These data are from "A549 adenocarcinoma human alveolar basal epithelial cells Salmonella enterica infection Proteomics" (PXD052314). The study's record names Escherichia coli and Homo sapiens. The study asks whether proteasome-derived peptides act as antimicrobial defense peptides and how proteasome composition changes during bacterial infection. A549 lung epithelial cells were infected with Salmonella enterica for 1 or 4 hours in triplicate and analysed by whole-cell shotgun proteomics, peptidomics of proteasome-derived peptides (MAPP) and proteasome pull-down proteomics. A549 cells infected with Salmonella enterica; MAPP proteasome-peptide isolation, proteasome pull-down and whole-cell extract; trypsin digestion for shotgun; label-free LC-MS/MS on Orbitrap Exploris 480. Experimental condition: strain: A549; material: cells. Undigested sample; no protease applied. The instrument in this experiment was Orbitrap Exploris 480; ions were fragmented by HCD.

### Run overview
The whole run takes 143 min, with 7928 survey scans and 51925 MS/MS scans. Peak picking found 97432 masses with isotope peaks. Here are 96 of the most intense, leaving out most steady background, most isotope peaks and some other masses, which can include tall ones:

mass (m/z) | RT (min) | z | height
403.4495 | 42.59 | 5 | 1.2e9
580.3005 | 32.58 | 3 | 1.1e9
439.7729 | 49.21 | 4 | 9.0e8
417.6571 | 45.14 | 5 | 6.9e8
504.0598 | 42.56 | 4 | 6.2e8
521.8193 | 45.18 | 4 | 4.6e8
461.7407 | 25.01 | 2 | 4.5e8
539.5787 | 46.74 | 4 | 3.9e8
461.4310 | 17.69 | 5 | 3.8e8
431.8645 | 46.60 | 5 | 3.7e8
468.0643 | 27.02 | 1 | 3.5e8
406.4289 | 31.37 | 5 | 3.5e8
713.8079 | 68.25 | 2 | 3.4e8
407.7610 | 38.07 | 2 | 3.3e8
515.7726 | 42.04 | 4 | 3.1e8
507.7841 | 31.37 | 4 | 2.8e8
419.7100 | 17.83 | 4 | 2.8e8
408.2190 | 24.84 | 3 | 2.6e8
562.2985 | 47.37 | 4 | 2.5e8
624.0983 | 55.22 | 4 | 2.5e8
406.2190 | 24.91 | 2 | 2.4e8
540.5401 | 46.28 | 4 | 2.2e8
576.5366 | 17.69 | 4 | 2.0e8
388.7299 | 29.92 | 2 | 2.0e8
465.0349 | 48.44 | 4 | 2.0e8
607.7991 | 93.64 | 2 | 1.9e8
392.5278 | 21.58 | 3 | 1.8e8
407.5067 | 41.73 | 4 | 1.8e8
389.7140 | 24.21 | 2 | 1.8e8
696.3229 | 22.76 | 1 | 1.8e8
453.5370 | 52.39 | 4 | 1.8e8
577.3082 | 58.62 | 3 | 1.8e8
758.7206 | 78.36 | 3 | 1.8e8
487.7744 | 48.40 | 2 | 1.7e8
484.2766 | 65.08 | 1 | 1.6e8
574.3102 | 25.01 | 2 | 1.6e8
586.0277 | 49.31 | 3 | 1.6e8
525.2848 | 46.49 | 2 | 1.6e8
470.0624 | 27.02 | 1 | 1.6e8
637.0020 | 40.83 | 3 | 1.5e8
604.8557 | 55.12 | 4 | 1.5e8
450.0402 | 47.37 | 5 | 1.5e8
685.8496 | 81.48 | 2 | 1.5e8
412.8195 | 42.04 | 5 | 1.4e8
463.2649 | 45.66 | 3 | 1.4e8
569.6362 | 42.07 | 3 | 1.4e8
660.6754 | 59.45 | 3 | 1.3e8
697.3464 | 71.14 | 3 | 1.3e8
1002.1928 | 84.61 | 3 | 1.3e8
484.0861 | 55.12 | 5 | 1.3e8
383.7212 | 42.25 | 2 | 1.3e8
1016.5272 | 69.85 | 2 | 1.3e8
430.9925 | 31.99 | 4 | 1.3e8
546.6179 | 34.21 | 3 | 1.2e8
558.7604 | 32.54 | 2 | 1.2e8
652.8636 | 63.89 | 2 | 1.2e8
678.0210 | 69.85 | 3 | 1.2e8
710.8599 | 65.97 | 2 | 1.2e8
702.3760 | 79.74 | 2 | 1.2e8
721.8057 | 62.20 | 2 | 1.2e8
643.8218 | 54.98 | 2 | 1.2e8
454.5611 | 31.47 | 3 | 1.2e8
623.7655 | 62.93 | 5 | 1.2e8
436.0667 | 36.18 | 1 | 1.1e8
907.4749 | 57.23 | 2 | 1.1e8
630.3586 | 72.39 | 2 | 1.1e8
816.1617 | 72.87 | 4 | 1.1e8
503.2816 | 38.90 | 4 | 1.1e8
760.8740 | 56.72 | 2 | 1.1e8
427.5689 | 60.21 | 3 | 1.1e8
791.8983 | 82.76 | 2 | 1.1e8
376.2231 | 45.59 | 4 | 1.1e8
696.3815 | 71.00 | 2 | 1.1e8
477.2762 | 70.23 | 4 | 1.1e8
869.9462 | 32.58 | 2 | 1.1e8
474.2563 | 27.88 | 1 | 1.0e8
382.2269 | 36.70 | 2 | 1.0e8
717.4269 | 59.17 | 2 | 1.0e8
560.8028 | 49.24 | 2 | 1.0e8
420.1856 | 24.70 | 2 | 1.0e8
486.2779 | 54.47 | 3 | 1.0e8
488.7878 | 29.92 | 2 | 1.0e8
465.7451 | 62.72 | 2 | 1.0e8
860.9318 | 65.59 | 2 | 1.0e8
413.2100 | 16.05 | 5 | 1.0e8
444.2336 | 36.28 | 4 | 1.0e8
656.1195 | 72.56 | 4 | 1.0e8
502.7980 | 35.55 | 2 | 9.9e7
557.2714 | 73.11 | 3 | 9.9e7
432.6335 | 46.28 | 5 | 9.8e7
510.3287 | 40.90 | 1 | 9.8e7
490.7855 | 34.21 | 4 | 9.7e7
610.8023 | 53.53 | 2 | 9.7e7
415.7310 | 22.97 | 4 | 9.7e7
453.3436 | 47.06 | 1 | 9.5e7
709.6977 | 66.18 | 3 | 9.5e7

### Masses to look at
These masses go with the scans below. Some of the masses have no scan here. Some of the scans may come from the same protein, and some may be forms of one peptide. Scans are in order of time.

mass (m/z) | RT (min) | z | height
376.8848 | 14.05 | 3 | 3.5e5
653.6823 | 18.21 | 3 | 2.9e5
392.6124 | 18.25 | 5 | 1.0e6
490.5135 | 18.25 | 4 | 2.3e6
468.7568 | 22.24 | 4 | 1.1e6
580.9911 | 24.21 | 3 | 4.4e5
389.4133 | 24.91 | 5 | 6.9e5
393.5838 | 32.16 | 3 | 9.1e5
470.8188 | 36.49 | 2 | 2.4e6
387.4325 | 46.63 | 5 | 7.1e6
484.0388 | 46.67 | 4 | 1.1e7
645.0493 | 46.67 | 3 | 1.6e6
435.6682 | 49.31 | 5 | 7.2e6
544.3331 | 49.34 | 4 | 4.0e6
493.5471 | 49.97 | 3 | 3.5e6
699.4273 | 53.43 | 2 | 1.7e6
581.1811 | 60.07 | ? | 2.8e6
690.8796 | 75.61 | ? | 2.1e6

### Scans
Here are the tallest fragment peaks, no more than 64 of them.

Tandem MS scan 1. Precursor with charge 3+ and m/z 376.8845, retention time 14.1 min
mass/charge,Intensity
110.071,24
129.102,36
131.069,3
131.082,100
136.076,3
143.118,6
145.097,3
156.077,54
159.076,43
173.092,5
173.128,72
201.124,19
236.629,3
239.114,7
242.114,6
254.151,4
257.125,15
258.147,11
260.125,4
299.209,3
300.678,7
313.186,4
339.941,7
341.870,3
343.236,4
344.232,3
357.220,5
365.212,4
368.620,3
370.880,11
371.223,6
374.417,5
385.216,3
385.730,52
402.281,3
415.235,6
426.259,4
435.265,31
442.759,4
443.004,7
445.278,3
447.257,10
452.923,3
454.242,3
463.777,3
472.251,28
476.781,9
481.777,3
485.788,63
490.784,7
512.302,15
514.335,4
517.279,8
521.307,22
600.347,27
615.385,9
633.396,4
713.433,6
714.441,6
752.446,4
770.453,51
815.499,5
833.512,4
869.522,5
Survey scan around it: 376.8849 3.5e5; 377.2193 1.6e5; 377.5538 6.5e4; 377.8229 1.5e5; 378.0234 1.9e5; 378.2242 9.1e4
Proposed peptide: SATVGLKSKTH
Confidence in the match: 0.99
Identified fragments: 110.071 is Imm-H | 131.082 is a2+ | 145.097 is int. AT-CO | 156.077 is y1+ | 159.076 is b2+ | 173.092 is int. AT | 173.128 is int. TV-CO | 201.124 is int. TV | 236.629 is y4++ | 239.114 is y2-H2O+ | 242.114 is b3-H2O+ | 257.125 is y2+ | 258.147 is int. TVG | 260.125 is b3+ | 299.209 is int. GLK | 300.678 is y5++ | 344.232 is int. KSK | 357.220 is y6++ | 370.880 is precursor-H2O+++ | 385.216 is y3+ | 385.730 is y7++ | 426.259 is y8-H2O++ | 435.265 is y8++ | 445.278 is int. KSKT | 454.242 is y4-H2O+ | 472.251 is y4+ | 476.781 is y9-H2O++ | 485.788 is y9++ | 512.302 is y10-H2O++ | 521.307 is y10++ | 600.347 is y5+ | 713.433 is y6+ | 752.446 is y7-H2O+ | 770.453 is y7+ | 869.522 is y8+

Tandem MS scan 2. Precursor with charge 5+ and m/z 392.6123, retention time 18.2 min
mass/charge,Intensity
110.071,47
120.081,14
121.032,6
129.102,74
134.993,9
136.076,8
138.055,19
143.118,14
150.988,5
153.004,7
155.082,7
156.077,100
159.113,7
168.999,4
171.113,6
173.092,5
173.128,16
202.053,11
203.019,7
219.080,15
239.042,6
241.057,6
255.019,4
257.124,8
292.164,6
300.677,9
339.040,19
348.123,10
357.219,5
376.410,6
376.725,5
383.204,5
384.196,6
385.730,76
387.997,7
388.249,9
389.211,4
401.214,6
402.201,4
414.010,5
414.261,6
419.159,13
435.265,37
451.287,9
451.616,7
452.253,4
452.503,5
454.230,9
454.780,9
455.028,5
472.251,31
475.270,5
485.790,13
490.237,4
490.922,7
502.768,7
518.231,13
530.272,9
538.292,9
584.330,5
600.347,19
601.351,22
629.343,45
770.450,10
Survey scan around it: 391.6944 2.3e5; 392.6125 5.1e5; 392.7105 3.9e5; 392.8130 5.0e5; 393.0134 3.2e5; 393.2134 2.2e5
Relative to scan 1, the neutral mass is about 830.39 Da heavier. The peaks in common include that scan's y4+, y5+, y5++, y6++, y7+, y7++, y8++ and y9++.
Proposed peptide: AM[Oxidation]EAVKQGSATVGLKSKTH
Confidence in the match: 0.99
Identified fragments: 110.071 is Imm-H | 143.118 is int. AV-CO | 155.082 is b2-CH4SO+ | 156.077 is y1+ | 171.113 is int. AV | 173.092 is int. AT | 219.080 is b2+ | 257.124 is y2+ | 292.164 is y5-NH3++ | 300.677 is y5++ | 348.123 is b3+ | 357.219 is y6++ | 376.725 is y7-H2O++ | 385.730 is y7++ | 389.211 is precursor-NH3^5 | 401.214 is int. KQGS | 419.159 is b4+ | 435.265 is y8++ | 454.230 is b5-CH4SO+ | 472.251 is y4+ | 485.790 is y9++ | 490.237 is a5+ | 518.231 is b5+ | 584.330 is y12-H2O++ | 600.347 is y5+ | 770.450 is y7+

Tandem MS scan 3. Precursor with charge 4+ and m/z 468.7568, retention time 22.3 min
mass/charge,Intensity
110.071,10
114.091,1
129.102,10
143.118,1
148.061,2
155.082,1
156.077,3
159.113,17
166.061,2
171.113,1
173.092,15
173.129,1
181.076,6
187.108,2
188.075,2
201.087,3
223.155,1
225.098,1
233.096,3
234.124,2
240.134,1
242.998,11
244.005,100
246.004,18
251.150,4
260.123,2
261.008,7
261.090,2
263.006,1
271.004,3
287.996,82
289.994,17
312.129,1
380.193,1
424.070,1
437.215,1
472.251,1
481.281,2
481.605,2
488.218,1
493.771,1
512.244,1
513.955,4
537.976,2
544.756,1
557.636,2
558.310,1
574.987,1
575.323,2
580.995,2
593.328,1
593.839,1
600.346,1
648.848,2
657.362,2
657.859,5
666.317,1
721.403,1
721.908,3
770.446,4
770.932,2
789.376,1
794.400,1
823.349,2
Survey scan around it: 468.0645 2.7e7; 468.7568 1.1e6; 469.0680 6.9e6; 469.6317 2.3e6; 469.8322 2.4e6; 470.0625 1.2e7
Against scan 1, this peptide measures about 743.37 Da heavier. Shared peaks include that scan's y1+, y4+, y5+ and y7+.
Proposed peptide: MEAVKQGSATVGLKSKTH
Confidence in the match: 0.90
Identified fragments: 110.071 is Imm-H | 156.077 is y1+ | 233.096 is a2+ | 261.090 is b2+ | 472.251 is y4+ | 481.281 is y14+++ | 537.976 is y16+++ | 580.995 is y17+++ | 593.328 is y12++ | 600.346 is y5+ | 648.848 is y13-NH3++ | 657.362 is y13++ | 721.403 is y14++ | 770.446 is y7+ | 770.932 is y15++

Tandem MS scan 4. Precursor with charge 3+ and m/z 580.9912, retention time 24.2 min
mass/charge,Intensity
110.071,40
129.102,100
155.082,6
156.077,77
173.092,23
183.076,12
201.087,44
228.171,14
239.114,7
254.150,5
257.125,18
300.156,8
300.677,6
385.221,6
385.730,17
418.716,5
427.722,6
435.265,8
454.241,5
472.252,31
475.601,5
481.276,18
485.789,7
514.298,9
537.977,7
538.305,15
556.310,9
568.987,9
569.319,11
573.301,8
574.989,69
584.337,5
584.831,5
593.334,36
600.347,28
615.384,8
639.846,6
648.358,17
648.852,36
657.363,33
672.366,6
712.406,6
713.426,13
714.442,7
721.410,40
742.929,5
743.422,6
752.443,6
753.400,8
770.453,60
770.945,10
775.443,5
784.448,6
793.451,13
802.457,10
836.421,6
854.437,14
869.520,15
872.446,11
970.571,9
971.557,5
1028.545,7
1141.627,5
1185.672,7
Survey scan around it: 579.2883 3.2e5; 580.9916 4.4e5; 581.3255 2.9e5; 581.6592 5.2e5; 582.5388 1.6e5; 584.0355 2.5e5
Against scan 3, the neutral mass is about 131.05 Da lighter. Recurring here: that scan's y5+, y7+, y12++, y13++, y14++, y14+++, y15++ and y16+++.
Proposed peptide: EAVKQGSATVGLKSKTH
Confidence in the match: 0.99
Identified fragments: 110.071 is Imm-H | 156.077 is y1+ | 173.092 is a2+ | 183.076 is b2-H2O+ | 201.087 is b2+ | 228.171 is int. VK | 239.114 is y2-H2O+ | 257.125 is y2+ | 300.156 is b3+ | 300.677 is y5++ | 385.221 is y3+ | 385.730 is y7++ | 427.722 is b9-H2O++ | 435.265 is y8++ | 454.241 is y4-H2O+ | 472.252 is y4+ | 481.276 is y14+++ | 485.789 is y9++ | 514.298 is y15+++ | 537.977 is y16+++ | 556.310 is b5+ | 574.989 is precursor-H2O+++ | 593.334 is y12++ | 600.347 is y5+ | 648.358 is y13-H2O++ | 648.852 is y13-NH3++ | 657.363 is y13++ | 712.406 is y14-H2O++ | 713.426 is y6+ | 721.410 is y14++ | 742.929 is b15++ | 752.443 is y7-H2O+ | 770.453 is y7+ | 770.945 is y15++ | 784.448 is b16-H2O++ | 793.451 is b16++ | 854.437 is b9-H2O+ | 869.520 is y8+ | 872.446 is b9+ | 970.571 is y9+ | 1028.545 is b11+ | 1141.627 is b12+

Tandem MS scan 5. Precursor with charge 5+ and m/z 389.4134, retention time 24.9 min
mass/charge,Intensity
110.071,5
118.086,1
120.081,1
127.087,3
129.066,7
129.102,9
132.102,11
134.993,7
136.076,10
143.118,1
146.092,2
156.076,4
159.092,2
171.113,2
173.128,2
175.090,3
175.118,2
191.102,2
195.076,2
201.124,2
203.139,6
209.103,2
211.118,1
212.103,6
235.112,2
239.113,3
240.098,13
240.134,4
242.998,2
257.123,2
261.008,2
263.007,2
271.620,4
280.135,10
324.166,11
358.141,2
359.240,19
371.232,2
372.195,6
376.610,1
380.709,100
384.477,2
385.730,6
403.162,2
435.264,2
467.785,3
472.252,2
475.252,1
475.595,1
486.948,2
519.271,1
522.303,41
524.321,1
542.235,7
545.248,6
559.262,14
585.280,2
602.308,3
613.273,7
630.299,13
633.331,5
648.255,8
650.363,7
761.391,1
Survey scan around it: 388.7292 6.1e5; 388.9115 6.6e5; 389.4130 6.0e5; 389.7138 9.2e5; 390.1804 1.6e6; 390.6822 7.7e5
Relative to scan 2, the neutral mass is about 15.99 Da lighter. Shared peaks include scan 2's y1+, y2+, y4+, y7++ and y8++. Shifted by that mass: that scan's b4+ to 403.162.
Proposed peptide: AMEAVKQGSATVGLKSKTH
Confidence in the match: 0.90
Identified fragments: 110.071 is Imm-H | 129.066 is y2++ | 156.076 is y1+ | 175.090 is a2+ | 239.113 is y2-H2O+ | 257.123 is y2+ | 385.730 is y7++ | 403.162 is b4+ | 435.264 is y8++ | 472.252 is y4+

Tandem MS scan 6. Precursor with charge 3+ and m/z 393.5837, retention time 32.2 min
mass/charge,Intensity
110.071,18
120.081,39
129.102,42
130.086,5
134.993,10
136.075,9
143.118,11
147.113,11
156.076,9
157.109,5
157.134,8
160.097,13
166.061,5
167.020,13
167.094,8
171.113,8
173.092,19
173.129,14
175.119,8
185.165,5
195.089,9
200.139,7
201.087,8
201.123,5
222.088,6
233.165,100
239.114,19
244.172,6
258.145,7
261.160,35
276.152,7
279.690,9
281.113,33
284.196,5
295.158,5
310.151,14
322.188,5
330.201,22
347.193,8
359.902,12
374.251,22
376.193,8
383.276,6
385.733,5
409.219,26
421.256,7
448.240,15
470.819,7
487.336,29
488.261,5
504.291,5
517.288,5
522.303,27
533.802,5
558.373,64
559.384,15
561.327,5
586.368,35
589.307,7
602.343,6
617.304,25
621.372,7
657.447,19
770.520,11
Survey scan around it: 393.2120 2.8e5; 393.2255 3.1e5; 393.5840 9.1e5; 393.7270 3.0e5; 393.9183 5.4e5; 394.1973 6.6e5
Proposed peptide: THAVLVALKRA
Confidence in the match: 0.99
Identified fragments: 110.071 is Imm-H | 239.114 is b2+ | 244.172 is y4++ | 279.690 is y5++ | 284.196 is int. AVL | 310.151 is b3+ | 359.902 is y10+++ | 374.251 is y3+ | 409.219 is b4+ | 421.256 is int. HAVL | 470.819 is y9++ | 487.336 is y4+ | 504.291 is b5-H2O+ | 522.303 is b5+ | 558.373 is y5+ | 621.372 is b6+ | 657.447 is y6+ | 770.520 is y7+

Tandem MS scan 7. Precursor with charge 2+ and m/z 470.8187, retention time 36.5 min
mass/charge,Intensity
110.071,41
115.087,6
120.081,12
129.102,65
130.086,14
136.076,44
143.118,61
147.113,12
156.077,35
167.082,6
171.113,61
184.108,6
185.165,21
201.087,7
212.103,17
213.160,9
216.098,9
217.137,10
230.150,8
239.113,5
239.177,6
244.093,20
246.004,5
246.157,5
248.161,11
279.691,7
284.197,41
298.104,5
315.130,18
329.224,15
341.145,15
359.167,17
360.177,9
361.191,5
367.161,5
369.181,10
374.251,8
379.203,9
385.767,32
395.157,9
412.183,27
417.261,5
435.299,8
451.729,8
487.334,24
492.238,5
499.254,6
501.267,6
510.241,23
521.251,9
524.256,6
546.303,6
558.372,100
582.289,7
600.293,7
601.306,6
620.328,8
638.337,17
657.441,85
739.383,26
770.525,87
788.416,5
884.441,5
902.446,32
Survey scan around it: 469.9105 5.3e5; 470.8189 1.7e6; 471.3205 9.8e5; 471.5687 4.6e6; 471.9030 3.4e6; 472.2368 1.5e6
Relative to scan 6, the neutral mass is about 238.11 Da lighter. Shared peaks include that scan's y3+, y4+, y5+, y5++, y6+ and y7+. Moved by the same mass: scan 6's b4+ to 171.113 (b2+ here), b5+ to 284.197 (b3+ here).
Proposed peptide: AVLVALKRA
Confidence in the match: 0.98
Identified fragments: 143.118 is a2+ | 171.113 is b2+ | 185.165 is int. VL-CO | 213.160 is int. VL | 246.157 is y2+ | 279.691 is y5++ | 284.197 is b3+ | 329.224 is y6++ | 374.251 is y3+ | 385.767 is y7++ | 435.299 is y8++ | 487.334 is y4+ | 558.372 is y5+ | 657.441 is y6+ | 770.525 is y7+
Likely also present: PNEAVYTKMMTK, charge 3, m/z 471.57; its peaks: 147.113 is y1+ | 212.103 is b2+ | 248.161 is y2+ | 341.145 is b3+ | 379.203 is y3+ | 412.183 is b4+ | 510.241 is y4+ | 638.337 is y5+ | 739.383 is y6+ | 902.446 is y7+

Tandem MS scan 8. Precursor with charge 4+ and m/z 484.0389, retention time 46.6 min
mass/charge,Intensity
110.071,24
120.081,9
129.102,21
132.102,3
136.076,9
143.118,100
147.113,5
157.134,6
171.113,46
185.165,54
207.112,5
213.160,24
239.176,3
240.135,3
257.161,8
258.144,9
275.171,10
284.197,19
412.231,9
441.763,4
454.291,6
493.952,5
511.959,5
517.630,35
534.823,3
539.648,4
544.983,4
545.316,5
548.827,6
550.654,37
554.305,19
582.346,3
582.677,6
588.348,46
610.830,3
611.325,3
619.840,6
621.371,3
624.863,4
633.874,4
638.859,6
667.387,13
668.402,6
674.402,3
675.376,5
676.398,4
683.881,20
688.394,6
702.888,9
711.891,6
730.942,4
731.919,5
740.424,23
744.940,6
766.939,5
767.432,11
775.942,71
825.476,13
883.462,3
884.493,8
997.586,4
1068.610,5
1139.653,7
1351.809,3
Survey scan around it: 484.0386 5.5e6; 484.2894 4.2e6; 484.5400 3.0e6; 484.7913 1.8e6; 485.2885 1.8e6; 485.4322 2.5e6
Against scan 7, the neutral mass is about 992.50 Da heavier. The peaks in common include scan 7's b2+ and b3+. Shifted by that mass, divided by the ion's charge: scan 7's y5++ to 775.942 (y14++ here), y6++ to 825.476 (y15++ here).
Proposed peptide: AVLVALKRAQSELAAHQK
Confidence in the match: 0.99
Identified fragments: 110.071 is Imm-H | 129.102 is y1-H2O+ | 143.118 is a2+ | 147.113 is y1+ | 171.113 is b2+ | 185.165 is int. VL-CO | 213.160 is int. VL | 257.161 is y2-H2O+ | 258.144 is y2-NH3+ | 275.171 is y2+ | 284.197 is b3+ | 412.231 is y3+ | 493.952 is y13+++ | 517.630 is y14+++ | 550.654 is y15+++ | 554.305 is y5+ | 588.348 is y16+++ | 610.830 is y11-H2O++ | 611.325 is y11-NH3++ | 619.840 is y11++ | 621.371 is y17+++ | 633.874 is b12++ | 667.387 is y6+ | 683.881 is y12++ | 740.424 is y13++ | 766.939 is y14-H2O++ | 767.432 is y14-NH3++ | 775.942 is y14++ | 825.476 is y15++ | 883.462 is y8+

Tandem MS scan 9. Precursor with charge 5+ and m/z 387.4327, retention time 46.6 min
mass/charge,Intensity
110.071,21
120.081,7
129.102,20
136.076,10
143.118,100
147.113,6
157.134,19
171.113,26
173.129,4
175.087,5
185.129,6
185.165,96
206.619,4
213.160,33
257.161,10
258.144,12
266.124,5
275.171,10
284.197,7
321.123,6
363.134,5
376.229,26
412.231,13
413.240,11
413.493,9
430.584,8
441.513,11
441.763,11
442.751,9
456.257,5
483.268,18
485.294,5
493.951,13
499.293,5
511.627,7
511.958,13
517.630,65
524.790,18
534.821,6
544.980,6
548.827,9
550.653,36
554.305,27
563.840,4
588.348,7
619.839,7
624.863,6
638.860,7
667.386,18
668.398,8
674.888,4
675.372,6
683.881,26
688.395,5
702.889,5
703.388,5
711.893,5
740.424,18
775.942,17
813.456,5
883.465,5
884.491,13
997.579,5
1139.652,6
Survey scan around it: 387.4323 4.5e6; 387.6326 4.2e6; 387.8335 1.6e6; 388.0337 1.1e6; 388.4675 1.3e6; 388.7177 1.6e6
The same neutral mass as scan 8, at another charge and at about the same time. The peaks in common include scan 8's y11++, y12++, y13++, y13+++, y14++, y14+++, y15+++ and y16+++.
Proposed peptide: AVLVALKRAQSELAAHQK
Confidence in the match: 0.99
Identified fragments: 110.071 is Imm-H | 129.102 is y1-H2O+ | 143.118 is a2+ | 147.113 is y1+ | 157.134 is int. AL-CO | 171.113 is b2+ | 185.129 is int. AL | 185.165 is int. VL-CO | 206.619 is y3++ | 213.160 is int. VL | 257.161 is y2-H2O+ | 258.144 is y2-NH3+ | 266.124 is int. HQ | 275.171 is y2+ | 284.197 is b3+ | 412.231 is y3+ | 456.257 is y12+++ | 483.268 is y4+ | 493.951 is y13+++ | 517.630 is y14+++ | 550.653 is y15+++ | 554.305 is y5+ | 588.348 is y16+++ | 619.839 is y11++ | 667.386 is y6+ | 675.372 is y12-NH3++ | 683.881 is y12++ | 740.424 is y13++ | 775.942 is y14++ | 883.465 is y8+

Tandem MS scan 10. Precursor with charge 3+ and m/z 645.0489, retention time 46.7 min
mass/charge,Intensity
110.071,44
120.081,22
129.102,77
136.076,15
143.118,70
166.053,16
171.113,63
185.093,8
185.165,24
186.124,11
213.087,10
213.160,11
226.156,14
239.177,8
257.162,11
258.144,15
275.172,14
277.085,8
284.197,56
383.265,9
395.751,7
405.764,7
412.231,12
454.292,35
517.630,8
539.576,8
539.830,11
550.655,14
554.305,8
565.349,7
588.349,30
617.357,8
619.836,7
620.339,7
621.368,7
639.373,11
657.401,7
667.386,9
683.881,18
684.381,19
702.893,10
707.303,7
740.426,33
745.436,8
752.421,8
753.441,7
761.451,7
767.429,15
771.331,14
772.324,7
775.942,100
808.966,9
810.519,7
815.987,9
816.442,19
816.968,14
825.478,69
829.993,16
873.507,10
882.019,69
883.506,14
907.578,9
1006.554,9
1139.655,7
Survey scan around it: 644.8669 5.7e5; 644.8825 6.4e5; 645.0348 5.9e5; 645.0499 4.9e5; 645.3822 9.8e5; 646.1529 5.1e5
The same neutral mass as scan 8, in a different charge state and at about the same time. Shared peaks include scan 8's y11++, y12++, y13++, y14++, y15++, y15+++, y16+++ and y17+++.
Proposed peptide: AVLVALKRAQSELAAHQK
Confidence in the match: 0.99
Identified fragments: 110.071 is Imm-H | 129.102 is y1-H2O+ | 143.118 is a2+ | 171.113 is b2+ | 185.165 is int. VL-CO | 213.160 is int. VL | 257.162 is y2-H2O+ | 258.144 is y2-NH3+ | 275.172 is y2+ | 284.197 is b3+ | 383.265 is b4+ | 412.231 is y3+ | 550.655 is y15+++ | 554.305 is y5+ | 588.349 is y16+++ | 619.836 is y11++ | 620.339 is y11++ isotope | 621.368 is y17+++ | 639.373 is precursor-NH3+++ | 667.386 is y6+ | 683.881 is y12++ | 684.381 is y12++ isotope | 740.426 is y13++ | 767.429 is y14-NH3++ | 775.942 is y14++ | 816.968 is y15-NH3++ | 825.478 is y15++ | 829.993 is b16++ | 873.507 is y16-NH3++ | 882.019 is y16++

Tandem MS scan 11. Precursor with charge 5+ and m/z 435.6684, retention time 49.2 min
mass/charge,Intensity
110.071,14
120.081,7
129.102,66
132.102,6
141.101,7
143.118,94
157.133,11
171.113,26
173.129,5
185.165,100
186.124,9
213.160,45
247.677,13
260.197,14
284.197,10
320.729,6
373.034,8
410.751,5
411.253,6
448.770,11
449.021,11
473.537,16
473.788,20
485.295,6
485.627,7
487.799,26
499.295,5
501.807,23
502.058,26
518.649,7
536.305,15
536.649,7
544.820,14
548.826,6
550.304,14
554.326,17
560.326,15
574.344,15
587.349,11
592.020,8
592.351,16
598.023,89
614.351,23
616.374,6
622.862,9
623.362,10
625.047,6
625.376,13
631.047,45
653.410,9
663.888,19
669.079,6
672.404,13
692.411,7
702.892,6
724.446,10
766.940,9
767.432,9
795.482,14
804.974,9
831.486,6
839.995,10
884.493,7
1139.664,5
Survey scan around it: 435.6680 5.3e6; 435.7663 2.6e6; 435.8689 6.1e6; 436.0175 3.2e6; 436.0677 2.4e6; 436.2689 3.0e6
Compared with scan 9, the neutral mass is about 241.18 Da heavier. Recurring here: that scan's b2+ and b3+. Shifted by that mass, divided by the ion's charge: scan 9's y3+ to 653.410 (y5+ here), y4+ to 724.446 (y6+ here), y5+ to 795.482 (y7+ here), y12+++ to 536.649 (y14+++ here), y13+++ to 574.344 (y15+++ here).
Proposed peptide: AVLVALKRAQSELAAHQKKI
Confidence in the match: 0.99
Identified fragments: 110.071 is Imm-H | 132.102 is y1+ | 143.118 is a2+ | 171.113 is b2+ | 260.197 is y2+ | 284.197 is b3+ | 536.649 is y14+++ | 574.344 is y15+++ | 598.023 is y16+++ | 631.047 is y17+++ | 653.410 is y5+ | 724.446 is y6+ | 795.482 is y7+

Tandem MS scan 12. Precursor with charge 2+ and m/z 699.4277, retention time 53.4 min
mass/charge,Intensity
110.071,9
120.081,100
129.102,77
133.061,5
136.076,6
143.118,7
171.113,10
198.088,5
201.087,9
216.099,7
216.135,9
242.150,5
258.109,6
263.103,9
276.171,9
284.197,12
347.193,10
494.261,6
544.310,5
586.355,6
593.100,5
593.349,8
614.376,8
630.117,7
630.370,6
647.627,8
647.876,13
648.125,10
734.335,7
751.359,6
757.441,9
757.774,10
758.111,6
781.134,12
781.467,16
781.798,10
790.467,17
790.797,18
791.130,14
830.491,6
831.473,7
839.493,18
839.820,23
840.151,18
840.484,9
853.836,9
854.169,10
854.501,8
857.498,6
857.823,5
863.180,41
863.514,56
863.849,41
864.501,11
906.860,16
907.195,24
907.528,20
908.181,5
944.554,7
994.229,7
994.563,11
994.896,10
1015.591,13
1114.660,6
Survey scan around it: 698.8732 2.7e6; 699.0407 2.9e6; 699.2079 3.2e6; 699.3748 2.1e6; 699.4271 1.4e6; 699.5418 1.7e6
Against scan 7, the neutral mass is about 457.22 Da heavier. Recurring here: that scan's b2+ and b3+. Shifted by that mass, divided by the ion's charge: scan 7's y3+ to 831.473 (y7+ here), y4+ to 944.554 (y8+ here), y5+ to 1015.591 (y9+ here), y6+ to 1114.660 (y10+ here), y7++ to 614.376 (y11++ here).
Proposed peptide: AVLVALKRAQSEL
Confidence in the match: 0.85
Identified fragments: 143.118 is a2+ | 171.113 is b2+ | 284.197 is b3+ | 614.376 is y11++ | 831.473 is y7+ | 944.554 is y8+ | 1015.591 is y9+ | 1114.660 is y10+

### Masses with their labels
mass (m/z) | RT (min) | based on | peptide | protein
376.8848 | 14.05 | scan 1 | SATVGLKSKTH | PSMA1
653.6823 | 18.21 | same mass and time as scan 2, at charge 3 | AM[Oxidation]EAVKQGSATVGLKSKTH | PSMA1
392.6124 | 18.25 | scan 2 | AM[Oxidation]EAVKQGSATVGLKSKTH | PSMA1
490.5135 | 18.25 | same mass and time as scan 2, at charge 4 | AM[Oxidation]EAVKQGSATVGLKSKTH | PSMA1
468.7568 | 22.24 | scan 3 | MEAVKQGSATVGLKSKTH | PSMA1
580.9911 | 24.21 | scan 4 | EAVKQGSATVGLKSKTH | PSMA1
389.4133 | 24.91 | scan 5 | AMEAVKQGSATVGLKSKTH | PSMA1
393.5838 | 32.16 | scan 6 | THAVLVALKRA | PSMA1
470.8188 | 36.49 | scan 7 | AVLVALKRA | PSMA1
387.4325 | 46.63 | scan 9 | AVLVALKRAQSELAAHQK | PSMA1
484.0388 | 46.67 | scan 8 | AVLVALKRAQSELAAHQK | PSMA1
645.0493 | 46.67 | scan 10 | AVLVALKRAQSELAAHQK | PSMA1
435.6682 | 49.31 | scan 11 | AVLVALKRAQSELAAHQKKI | PSMA1
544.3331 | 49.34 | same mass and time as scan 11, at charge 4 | AVLVALKRAQSELAAHQKKI | PSMA1
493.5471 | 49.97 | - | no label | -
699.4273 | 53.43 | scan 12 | AVLVALKRAQSEL | PSMA1
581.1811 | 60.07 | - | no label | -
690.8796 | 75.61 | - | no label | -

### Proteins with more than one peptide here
- Scans 1, 2, 3, 4, 5, 6, 7, 8, 9, 10, 11 and 12: 9 peptides of Proteasome subunit alpha type-1 (PSMA1, P25786). These scans cover residues 25-63 of its 263 residues.